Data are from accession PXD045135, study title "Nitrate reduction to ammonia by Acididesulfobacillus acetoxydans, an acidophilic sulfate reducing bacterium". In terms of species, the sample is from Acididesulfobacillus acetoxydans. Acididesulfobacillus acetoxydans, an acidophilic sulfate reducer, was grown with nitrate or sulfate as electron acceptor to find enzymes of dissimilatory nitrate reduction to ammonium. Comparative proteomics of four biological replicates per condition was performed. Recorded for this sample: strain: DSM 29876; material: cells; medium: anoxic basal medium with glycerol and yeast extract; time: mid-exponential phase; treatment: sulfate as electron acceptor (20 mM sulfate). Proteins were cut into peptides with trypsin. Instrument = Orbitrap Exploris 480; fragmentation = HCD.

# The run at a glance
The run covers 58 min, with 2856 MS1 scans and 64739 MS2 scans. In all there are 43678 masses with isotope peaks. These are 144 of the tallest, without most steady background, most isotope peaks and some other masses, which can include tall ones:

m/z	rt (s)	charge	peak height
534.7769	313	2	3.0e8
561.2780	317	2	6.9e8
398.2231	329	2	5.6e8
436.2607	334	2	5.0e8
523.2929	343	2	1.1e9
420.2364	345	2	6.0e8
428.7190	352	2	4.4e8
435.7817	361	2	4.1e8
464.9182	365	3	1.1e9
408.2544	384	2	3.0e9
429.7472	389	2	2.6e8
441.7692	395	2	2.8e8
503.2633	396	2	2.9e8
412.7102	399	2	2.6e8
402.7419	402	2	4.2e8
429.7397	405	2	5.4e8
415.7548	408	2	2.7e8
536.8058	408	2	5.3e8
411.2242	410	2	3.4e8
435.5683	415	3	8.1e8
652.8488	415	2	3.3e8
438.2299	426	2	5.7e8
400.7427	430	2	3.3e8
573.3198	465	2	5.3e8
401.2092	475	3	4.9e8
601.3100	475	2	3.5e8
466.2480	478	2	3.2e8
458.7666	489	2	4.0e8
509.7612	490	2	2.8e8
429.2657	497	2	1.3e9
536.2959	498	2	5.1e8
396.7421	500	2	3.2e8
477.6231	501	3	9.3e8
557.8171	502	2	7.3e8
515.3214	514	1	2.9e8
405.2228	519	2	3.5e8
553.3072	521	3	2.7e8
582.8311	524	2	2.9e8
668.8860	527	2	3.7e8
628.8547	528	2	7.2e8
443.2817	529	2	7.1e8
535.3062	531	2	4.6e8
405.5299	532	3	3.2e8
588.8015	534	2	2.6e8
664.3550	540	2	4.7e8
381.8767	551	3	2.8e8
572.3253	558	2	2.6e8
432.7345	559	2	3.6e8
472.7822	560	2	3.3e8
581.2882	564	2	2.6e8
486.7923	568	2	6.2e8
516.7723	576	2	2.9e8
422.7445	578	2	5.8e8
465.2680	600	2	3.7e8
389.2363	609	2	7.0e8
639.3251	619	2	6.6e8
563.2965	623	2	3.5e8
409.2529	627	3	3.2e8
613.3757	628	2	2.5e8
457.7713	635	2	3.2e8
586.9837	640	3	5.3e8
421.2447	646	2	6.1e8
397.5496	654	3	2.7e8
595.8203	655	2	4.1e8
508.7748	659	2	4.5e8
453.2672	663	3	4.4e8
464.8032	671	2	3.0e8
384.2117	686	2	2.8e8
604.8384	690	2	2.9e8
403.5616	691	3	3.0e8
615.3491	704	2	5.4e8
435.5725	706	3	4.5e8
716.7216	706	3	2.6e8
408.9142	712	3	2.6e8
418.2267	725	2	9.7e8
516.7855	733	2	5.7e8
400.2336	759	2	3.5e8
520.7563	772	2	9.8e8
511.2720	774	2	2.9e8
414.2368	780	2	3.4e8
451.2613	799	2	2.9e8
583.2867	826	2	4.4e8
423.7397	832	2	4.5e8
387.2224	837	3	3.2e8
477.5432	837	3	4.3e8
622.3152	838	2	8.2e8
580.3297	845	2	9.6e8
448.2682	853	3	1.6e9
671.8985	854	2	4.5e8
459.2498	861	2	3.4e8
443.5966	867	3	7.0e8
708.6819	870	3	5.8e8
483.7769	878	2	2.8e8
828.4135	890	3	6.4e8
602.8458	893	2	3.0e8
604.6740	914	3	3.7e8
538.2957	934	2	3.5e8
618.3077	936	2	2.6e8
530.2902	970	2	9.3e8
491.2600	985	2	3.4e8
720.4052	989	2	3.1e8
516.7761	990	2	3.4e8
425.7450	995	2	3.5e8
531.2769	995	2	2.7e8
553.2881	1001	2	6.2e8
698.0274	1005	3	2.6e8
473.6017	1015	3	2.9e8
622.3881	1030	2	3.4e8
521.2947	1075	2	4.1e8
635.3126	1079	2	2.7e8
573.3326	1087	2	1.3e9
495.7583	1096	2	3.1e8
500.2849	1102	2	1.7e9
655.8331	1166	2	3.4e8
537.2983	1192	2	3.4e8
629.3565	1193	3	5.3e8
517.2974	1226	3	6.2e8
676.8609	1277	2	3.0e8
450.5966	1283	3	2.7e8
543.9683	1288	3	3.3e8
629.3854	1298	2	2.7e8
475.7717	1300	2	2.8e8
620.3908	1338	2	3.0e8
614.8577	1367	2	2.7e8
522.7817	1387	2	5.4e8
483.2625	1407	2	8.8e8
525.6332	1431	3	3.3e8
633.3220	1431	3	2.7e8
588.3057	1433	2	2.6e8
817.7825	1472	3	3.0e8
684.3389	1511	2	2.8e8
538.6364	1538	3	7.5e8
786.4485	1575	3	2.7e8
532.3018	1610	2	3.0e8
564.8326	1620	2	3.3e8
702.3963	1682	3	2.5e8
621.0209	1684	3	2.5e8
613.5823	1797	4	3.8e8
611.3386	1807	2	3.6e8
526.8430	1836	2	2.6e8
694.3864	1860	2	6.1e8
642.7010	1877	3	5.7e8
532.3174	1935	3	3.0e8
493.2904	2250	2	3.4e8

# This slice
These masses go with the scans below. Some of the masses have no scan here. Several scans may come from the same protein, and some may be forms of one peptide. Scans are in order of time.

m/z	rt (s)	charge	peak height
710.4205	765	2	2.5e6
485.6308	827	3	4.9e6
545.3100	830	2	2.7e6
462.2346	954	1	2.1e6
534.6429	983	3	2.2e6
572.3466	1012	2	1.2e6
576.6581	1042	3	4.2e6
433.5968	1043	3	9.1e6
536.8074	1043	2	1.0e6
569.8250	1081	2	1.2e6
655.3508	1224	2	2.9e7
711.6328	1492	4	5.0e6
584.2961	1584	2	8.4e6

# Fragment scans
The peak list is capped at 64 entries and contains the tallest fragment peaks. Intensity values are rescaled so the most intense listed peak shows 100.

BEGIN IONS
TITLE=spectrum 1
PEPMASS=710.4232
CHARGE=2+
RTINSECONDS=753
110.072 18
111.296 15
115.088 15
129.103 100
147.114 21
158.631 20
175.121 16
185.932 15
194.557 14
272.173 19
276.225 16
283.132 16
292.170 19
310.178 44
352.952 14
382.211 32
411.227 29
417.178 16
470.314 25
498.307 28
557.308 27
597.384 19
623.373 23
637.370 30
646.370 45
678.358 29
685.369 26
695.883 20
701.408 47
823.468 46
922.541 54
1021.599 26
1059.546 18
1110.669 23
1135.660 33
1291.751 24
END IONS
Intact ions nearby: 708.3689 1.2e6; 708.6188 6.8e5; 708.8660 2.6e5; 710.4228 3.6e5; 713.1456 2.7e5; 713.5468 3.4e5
Fragment assignments: {"129.103": "y1-H2O", "147.114": "y1", "292.170": "y2-H2O", "310.178": "y2", "382.211": "b4-NH3", "411.227": "y3", "470.314": "a5", "498.307": "b5", "597.384": "b6", "637.370": "b12++", "646.370": "y12++", "701.408": "prec-H2O++", "823.468": "y7", "922.541": "y8", "1021.599": "y9", "1110.669": "b11", "1135.660": "y10", "1291.751": "y12"}
Proposed sequence: KGVNVVNGKLTYK, probability 0.99

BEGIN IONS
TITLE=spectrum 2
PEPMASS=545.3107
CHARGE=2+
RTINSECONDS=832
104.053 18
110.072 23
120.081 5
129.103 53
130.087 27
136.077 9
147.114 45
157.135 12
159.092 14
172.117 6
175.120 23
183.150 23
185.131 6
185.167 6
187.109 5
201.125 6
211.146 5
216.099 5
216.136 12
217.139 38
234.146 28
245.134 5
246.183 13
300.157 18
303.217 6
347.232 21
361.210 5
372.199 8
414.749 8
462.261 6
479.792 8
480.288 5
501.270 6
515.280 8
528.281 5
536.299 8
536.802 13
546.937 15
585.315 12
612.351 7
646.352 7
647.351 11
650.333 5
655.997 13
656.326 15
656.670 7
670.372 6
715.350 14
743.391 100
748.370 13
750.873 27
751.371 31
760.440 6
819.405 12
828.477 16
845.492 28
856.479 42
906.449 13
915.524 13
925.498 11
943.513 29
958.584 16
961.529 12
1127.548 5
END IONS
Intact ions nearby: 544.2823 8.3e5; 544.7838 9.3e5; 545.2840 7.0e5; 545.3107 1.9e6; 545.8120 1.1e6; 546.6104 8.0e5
Fragment assignments: {"104.053": "imm. M", "129.103": "y1-H2O", "130.087": "y1-NH3", "147.114": "y1", "201.125": "internal-LS", "216.136": "y2-H2O", "217.139": "a2", "234.146": "y2", "245.134": "b2", "347.232": "y3", "372.199": "b6++", "462.261": "y4", "479.792": "y8++", "515.280": "b4", "536.802": "prec-NH3++", "743.391": "b6", "828.477": "y7-NH3", "845.492": "y7", "856.479": "b7", "925.498": "b8-H2O", "943.513": "b8", "958.584": "y8"}
Proposed sequence: MINRIDLSK, probability 0.99

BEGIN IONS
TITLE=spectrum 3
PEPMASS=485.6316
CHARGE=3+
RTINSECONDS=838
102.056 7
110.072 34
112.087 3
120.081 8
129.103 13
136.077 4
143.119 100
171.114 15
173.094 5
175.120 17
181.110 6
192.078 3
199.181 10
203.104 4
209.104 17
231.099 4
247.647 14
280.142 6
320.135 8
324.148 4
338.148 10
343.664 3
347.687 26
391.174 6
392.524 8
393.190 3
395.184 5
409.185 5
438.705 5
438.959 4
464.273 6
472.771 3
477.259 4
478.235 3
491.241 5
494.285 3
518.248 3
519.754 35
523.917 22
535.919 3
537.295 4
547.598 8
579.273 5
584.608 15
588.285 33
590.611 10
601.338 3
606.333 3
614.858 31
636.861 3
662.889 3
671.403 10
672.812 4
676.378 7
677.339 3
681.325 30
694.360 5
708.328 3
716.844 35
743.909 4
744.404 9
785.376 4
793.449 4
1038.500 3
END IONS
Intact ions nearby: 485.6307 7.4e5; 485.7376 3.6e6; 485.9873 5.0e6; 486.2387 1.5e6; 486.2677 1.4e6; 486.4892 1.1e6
Fragment assignments: {"102.056": "imm. E", "112.087": "imm. R-NH3", "175.120": "y1", "199.181": "a2", "464.273": "y7++", "606.333": "y10-NH3++", "614.858": "y10++", "662.889": "y11-NH3++", "671.403": "y11++"}
Proposed sequence: ILSTLPIKEERR, probability 0.90

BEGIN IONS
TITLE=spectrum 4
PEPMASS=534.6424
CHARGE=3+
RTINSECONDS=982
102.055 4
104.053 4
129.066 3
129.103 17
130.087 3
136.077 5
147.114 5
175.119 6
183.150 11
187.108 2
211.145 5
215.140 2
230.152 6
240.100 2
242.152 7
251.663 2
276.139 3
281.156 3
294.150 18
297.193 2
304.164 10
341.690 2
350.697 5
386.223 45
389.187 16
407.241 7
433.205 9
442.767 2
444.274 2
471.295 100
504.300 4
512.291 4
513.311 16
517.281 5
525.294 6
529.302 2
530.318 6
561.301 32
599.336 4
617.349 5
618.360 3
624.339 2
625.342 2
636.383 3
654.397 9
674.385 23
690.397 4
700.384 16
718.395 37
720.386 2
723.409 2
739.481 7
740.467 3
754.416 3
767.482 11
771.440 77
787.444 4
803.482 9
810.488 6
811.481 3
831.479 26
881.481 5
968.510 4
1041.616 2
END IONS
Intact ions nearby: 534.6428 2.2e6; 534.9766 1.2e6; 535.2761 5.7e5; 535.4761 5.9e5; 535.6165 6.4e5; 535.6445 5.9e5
Fragment assignments: {"102.055": "imm. E", "104.053": "imm. M", "175.119": "y1", "183.150": "internal-LP-CO", "211.145": "internal-LP", "215.140": "internal-TL", "281.156": "y4++", "304.164": "y2", "350.697": "b6-H2O++", "386.223": "y6++", "407.241": "b7-H2O++", "433.205": "y3", "442.767": "y7++", "513.311": "prec-CH4SO+++", "530.318": "b4", "561.301": "y4", "599.336": "b5-H2O", "617.349": "b5", "654.397": "b6-CH4SO", "674.385": "y5", "690.397": "a6", "700.384": "b6-H2O", "718.395": "b6", "754.416": "y6-NH3", "767.482": "b7-CH4SO", "771.440": "y6", "803.482": "a7", "831.479": "b7", "1041.616": "b9"}
Proposed sequence: M[Oxidation]RILSTLPIKEER, probability 0.99

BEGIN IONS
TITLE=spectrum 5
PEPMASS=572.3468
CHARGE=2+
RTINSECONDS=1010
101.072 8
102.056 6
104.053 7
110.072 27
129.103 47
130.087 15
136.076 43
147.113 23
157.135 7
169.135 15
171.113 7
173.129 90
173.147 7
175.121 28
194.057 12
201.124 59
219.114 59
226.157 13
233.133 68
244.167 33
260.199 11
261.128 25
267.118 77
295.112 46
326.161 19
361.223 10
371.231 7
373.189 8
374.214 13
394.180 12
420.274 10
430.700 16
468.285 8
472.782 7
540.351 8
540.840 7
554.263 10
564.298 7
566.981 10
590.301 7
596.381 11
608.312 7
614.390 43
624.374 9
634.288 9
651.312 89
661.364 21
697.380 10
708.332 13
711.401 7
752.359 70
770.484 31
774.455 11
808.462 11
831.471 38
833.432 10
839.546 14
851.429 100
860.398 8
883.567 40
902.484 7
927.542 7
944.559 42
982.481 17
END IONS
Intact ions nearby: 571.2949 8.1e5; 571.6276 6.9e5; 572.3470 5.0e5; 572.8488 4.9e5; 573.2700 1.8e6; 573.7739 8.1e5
Fragment assignments: {"102.056": "imm. E", "104.053": "imm. M", "129.103": "y1-H2O", "130.087": "y1-NH3", "147.113": "y1", "233.133": "a2", "260.199": "y2", "261.128": "b2", "371.231": "y3-H2O", "374.214": "b3", "540.351": "prec-CH4SO++", "596.381": "y5-H2O", "614.390": "y5", "770.484": "y7", "883.567": "y8"}
Proposed sequence: M[Oxidation]IIGVPKEIK, probability 0.99
Further peaks fit a co-eluting peptide: YMVTPTYDR (2+, m/z 573.27): y1 175.121, b2 295.112, b3 394.180, y4 554.263, y5 651.312, y6 752.359, y7 851.429

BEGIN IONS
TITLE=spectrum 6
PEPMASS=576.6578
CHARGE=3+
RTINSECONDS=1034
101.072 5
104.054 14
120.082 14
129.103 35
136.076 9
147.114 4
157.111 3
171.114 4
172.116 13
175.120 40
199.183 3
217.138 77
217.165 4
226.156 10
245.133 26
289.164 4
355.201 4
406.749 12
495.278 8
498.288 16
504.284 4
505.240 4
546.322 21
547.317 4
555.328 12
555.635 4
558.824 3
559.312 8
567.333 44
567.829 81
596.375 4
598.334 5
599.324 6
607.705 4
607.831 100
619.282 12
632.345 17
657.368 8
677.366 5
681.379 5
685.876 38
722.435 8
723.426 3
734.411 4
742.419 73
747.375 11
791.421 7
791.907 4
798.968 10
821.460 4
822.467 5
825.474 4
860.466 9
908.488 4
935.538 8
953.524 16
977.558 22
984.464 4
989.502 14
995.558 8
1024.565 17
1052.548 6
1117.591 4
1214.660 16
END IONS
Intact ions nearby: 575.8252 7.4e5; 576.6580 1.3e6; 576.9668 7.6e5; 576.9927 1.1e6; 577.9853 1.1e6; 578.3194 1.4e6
Fragment assignments: {"104.054": "imm. M", "157.111": "y1-H2O", "171.114": "internal-IG", "175.120": "y1", "217.138": "a2", "226.156": "internal-PK", "245.133": "b2", "289.164": "y2", "355.201": "internal-PKE", "495.278": "y13+++", "505.240": "y4", "559.312": "y9++", "599.324": "y10-NH3++", "607.831": "y10++", "619.282": "y5", "657.368": "y11++", "677.366": "y12-NH3++", "685.876": "y12++", "722.435": "b7-NH3", "742.419": "y13++", "747.375": "y6", "798.968": "y14++", "860.466": "y7", "989.502": "y8", "1117.591": "y9", "1214.660": "y10"}
Proposed sequence: MIIGVPKEIKNSENR, probability 0.99
Further peaks fit a co-eluting peptide: KAGAQVLFYR (2+, m/z 576.83): b6 555.328, y4 598.334, y8 953.524, y9 1024.565

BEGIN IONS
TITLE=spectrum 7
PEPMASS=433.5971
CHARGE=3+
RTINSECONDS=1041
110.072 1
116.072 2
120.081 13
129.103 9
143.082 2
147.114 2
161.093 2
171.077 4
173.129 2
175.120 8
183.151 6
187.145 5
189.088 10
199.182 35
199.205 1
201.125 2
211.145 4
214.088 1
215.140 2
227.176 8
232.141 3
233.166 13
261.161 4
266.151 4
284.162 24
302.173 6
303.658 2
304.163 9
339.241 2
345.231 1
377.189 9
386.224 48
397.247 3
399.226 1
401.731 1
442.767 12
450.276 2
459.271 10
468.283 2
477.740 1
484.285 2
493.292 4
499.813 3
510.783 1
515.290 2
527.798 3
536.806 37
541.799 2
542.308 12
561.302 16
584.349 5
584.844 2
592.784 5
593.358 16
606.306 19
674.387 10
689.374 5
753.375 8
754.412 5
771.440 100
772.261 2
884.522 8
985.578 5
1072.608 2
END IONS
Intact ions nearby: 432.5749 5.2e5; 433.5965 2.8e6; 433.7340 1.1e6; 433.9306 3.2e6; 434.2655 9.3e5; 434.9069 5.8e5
Against scan 3, the neutral mass is about 156.10 Da lighter. The peaks in common include scan 3's y1. Moved by the same mass, divided by the ion's charge: scan 3's y7++ to 386.224 (y6++ here), y10++ to 536.806 (y9++ here).
Fragment assignments: {"161.093": "internal-ST-CO", "171.077": "internal-ST-H2O", "173.129": "internal-LS-CO", "175.120": "y1", "183.151": "internal-LP-CO", "187.145": "internal-TL-CO", "189.088": "internal-ST", "199.182": "a2", "201.125": "internal-LS", "211.145": "internal-LP", "215.140": "internal-TL", "227.176": "b2", "284.162": "internal-LST-H2O", "302.173": "internal-LST", "304.163": "y2", "339.241": "internal-PIK", "386.224": "y6++", "397.247": "b4-H2O", "399.226": "internal-STLP", "442.767": "y7++", "468.283": "internal-PIKE", "484.285": "y8-H2O++", "493.292": "y8++", "527.798": "y9-H2O++", "536.806": "y9++", "561.302": "y4", "584.349": "y10-H2O++", "674.387": "y5", "754.412": "y6-NH3", "771.440": "y6", "884.522": "y7", "985.578": "y8", "1072.608": "y9"}
Proposed sequence: ILSTLPIKEER, probability 0.99

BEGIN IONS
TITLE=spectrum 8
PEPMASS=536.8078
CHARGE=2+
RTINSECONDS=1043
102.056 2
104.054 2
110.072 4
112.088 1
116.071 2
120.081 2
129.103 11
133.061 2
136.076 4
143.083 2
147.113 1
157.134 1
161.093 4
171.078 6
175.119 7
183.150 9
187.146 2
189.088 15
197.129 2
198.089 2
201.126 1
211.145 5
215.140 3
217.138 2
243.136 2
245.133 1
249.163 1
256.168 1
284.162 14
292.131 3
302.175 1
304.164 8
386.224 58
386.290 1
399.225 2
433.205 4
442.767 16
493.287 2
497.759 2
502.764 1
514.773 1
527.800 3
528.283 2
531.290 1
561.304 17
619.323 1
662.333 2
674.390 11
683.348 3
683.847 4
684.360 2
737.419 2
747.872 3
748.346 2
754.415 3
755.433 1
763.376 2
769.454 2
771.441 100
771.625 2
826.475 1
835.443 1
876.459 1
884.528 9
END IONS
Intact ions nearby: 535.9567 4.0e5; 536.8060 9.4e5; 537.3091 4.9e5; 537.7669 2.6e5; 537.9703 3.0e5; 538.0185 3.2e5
Compared with scan 7, this peptide measures about 226.17 Da lighter. The two peak together, so the shorter may have broken off the longer in the ion source. Recurring here: that scan's y2, y4, y5, y6, y6++, y7, y7++ and y8++.
Fragment assignments: {"102.056": "imm. E", "112.088": "imm. R-NH3", "161.093": "a2", "171.078": "b2-H2O", "175.119": "y1", "183.150": "internal-LP-CO", "187.146": "internal-TL-CO", "189.088": "b2", "197.129": "internal-TL-H2O", "211.145": "internal-LP", "215.140": "internal-TL", "284.162": "b3-H2O", "302.175": "b3", "304.164": "y2", "386.224": "y6++", "399.225": "b4", "433.205": "y3", "442.767": "y7++", "493.287": "y8++", "527.800": "prec-H2O++", "561.304": "y4", "674.390": "y5", "754.415": "y6-NH3", "769.454": "b7", "771.441": "y6", "884.528": "y7"}
Proposed sequence: STLPIKEER, probability 0.99

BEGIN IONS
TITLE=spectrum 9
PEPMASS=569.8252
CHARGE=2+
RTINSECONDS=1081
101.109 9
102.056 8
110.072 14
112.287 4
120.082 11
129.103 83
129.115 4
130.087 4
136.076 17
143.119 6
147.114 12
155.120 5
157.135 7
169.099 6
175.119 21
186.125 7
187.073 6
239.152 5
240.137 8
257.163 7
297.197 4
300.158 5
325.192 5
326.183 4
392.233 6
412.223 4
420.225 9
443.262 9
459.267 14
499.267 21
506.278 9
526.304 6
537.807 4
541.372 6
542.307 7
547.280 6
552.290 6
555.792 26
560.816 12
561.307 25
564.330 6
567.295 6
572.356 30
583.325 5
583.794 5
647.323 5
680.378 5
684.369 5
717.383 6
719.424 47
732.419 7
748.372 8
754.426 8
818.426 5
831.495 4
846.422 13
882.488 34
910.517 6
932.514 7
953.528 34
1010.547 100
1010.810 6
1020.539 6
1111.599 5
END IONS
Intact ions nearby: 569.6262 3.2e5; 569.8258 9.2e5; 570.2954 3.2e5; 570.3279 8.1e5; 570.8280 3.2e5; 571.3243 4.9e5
Fragment assignments: {"101.109": "a1", "120.082": "imm. F", "129.115": "imm. R", "136.076": "imm. Y", "169.099": "b2-NH3", "175.119": "y1", "186.125": "b2", "239.152": "b3-H2O", "240.137": "b3-NH3", "257.163": "b3", "392.233": "a4", "420.225": "b4", "459.267": "y4", "560.816": "prec-H2O++", "561.307": "prec-NH3++", "567.295": "b5", "572.356": "y5", "680.378": "b6", "719.424": "y6", "882.488": "y7", "953.528": "y8", "1010.547": "y9"}
Proposed sequence: KGAYFINVAR, probability 0.99
Further peaks fit a co-eluting peptide: IADALLNSGVADKVGHK (3+, m/z 569.99): y1 147.114, b3 300.158, y7 754.426, y9 910.517, y11 1111.599

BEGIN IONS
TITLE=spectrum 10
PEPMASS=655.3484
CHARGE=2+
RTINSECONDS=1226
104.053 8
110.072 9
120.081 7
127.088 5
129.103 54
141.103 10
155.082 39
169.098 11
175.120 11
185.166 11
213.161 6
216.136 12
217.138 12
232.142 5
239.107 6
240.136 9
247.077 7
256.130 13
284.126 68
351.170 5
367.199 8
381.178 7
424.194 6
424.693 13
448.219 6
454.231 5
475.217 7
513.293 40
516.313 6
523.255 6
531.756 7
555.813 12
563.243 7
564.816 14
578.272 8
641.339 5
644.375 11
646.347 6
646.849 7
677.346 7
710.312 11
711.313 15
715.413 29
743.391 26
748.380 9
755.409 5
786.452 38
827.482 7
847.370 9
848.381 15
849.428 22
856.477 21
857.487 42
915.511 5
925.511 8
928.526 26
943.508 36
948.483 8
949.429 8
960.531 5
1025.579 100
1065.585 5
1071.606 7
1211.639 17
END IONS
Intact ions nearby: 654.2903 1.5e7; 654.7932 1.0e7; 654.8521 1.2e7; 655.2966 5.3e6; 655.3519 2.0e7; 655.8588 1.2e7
Compared with scan 2, the neutral mass is about 220.08 Da heavier. Shared peaks include that scan's b6, b7 and b8. Moved by the same mass: scan 2's y1 to 367.199 (y3 here), y2 to 454.231 (y4 here), y7 to 1065.585 (y9 here).
Fragment assignments: {"104.053": "imm. M", "217.138": "a2", "239.107": "y2", "367.199": "y3", "454.231": "y4", "555.813": "b10-H2O++", "564.816": "b10++", "646.347": "prec-H2O++", "646.849": "prec-H2O++ M+1", "743.391": "b6", "856.477": "b7", "915.511": "a8", "943.508": "b8", "1065.585": "y9", "1071.606": "b9"}
Proposed sequence: MINRIDLSKGY, probability 0.90
Further peaks fit a co-eluting peptide: MDLTHFDSEGR (2+, m/z 654.29): y1 175.120, y2 232.142, b2 247.077, y4 448.219, y5 563.243, y6 710.312, y7 847.370

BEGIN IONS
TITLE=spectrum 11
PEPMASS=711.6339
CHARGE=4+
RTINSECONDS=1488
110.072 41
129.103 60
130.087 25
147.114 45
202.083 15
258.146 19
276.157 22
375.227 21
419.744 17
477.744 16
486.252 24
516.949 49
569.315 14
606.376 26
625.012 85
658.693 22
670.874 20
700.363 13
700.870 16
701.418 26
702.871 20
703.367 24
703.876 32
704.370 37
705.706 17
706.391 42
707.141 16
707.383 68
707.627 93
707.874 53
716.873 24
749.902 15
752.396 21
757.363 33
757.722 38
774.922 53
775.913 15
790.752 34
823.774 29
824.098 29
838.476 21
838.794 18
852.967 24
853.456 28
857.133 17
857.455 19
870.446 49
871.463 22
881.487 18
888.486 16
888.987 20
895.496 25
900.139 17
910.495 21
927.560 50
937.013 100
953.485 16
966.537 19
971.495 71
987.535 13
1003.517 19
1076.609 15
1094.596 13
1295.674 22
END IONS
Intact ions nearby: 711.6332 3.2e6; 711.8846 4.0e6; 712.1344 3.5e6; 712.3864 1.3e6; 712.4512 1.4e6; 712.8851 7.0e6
Fragment assignments: {"110.072": "imm. H", "129.103": "y1-H2O", "130.087": "y1-NH3", "147.114": "y1", "202.083": "b2", "258.146": "y2-H2O", "276.157": "y2", "375.227": "y3", "419.744": "y7++", "477.744": "b9-NH3++", "486.252": "b9++", "516.949": "y14+++", "625.012": "y18+++", "658.693": "y19+++", "670.874": "y12++", "701.418": "y6", "706.391": "y13++", "707.383": "prec-NH3++++", "707.627": "prec-NH3++++ M+1", "707.874": "b14-H2O++", "716.873": "b14++", "752.396": "b15++", "757.363": "b7", "757.722": "b22+++", "774.922": "y14++", "790.752": "b23+++", "823.774": "b24+++", "838.476": "y7", "852.967": "y16++", "870.446": "b8", "881.487": "y25+++", "888.486": "y17++", "888.987": "y17++ M+1", "895.496": "y8", "910.495": "y26+++", "937.013": "y18++", "953.485": "b9-H2O", "966.537": "y9", "971.495": "b9", "987.535": "y19++", "1003.517": "b20++", "1094.596": "y10", "1295.674": "b13"}
Proposed sequence: NSENRVGITPAGVHAFVQAGHQVVVEK, probability 0.99

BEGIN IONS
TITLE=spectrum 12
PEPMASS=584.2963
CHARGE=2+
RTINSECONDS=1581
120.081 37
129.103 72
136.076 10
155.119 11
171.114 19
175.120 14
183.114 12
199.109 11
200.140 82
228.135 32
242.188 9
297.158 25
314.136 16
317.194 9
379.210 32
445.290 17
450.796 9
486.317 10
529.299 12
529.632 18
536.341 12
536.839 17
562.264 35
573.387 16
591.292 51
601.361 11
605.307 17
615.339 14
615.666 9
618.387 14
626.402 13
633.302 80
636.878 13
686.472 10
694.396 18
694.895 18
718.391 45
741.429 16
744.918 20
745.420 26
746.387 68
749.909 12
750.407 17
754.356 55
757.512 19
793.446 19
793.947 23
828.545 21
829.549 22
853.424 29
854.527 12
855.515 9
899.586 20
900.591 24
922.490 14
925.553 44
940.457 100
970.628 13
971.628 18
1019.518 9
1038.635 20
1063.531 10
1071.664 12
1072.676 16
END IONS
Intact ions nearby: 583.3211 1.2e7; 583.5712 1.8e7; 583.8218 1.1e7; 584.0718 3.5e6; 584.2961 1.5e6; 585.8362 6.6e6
Fragment assignments: {"120.081": "imm. F", "136.076": "imm. Y", "175.120": "y1", "200.140": "a2", "228.135": "b2", "297.158": "b3-H2O", "379.210": "y3", "591.292": "y5", "754.356": "y6", "853.424": "y7", "940.457": "y8"}
Proposed sequence: NLSVYPDFGR, probability 0.99
Further peaks fit a co-eluting peptide: RFEEALPTDAETAAAALKKAAR (4+, m/z 583.32): y3 317.194, y4 445.290, b4 562.264, y5 573.387, b5 633.302, y6 686.472, b6 746.387, y7 757.512, y8 828.545, y9 899.586, y11 1071.664

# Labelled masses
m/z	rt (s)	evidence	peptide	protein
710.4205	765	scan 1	KGVNVVNGKLTYK	Alanine dehydrogenase (A0A8S0WGR0)
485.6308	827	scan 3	ILSTLPIKEERR	D-isomer specific 2-hydroxyacid dehydrogenase, NAD-binding domain conserved site (A0A8S0W476)
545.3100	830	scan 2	MINRIDLSK	D-isomer specific 2-hydroxyacid dehydrogenase, NAD-binding domain conserved site (A0A8S0W476)
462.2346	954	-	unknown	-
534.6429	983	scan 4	M[Oxidation]RILSTLPIKEER	D-isomer specific 2-hydroxyacid dehydrogenase, NAD-binding domain conserved site (A0A8S0W476)
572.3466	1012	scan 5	M[Oxidation]IIGVPKEIK	Alanine dehydrogenase (A0A8S0WGR0)
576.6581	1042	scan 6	MIIGVPKEIKNSENR	Alanine dehydrogenase (A0A8S0WGR0)
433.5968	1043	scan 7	ILSTLPIKEER	D-isomer specific 2-hydroxyacid dehydrogenase, NAD-binding domain conserved site (A0A8S0W476)
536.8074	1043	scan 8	STLPIKEER	D-isomer specific 2-hydroxyacid dehydrogenase, NAD-binding domain conserved site (A0A8S0W476)
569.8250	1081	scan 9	KGAYFINVAR	D-isomer specific 2-hydroxyacid dehydrogenase, NAD-binding domain conserved site (A0A8S0W476)
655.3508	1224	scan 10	MINRIDLSKGY	D-isomer specific 2-hydroxyacid dehydrogenase, NAD-binding domain conserved site (A0A8S0W476)
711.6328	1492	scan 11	NSENRVGITPAGVHAFVQAGHQVVVEK	Alanine dehydrogenase (A0A8S0WGR0)
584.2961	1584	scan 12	NLSVYPDFGR	D-isomer specific 2-hydroxyacid dehydrogenase, NAD-binding domain conserved site (A0A8S0W476)

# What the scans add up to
- Scans 1, 5, 6 and 11: 4 peptides of Alanine dehydrogenase (DEACI_2540, A0A8S0WGR0). These scans cover residues 1-37 and 341-353 of its 371 residues.
- Scans 2, 3, 4, 7, 8, 9, 10 and 12: 8 peptides of D-isomer specific 2-hydroxyacid dehydrogenase, NAD-binding domain conserved site (DEACI_1960, A0A8S0W476). These scans cover residues 1-14, 216-225 and 292-312 of its 312 residues.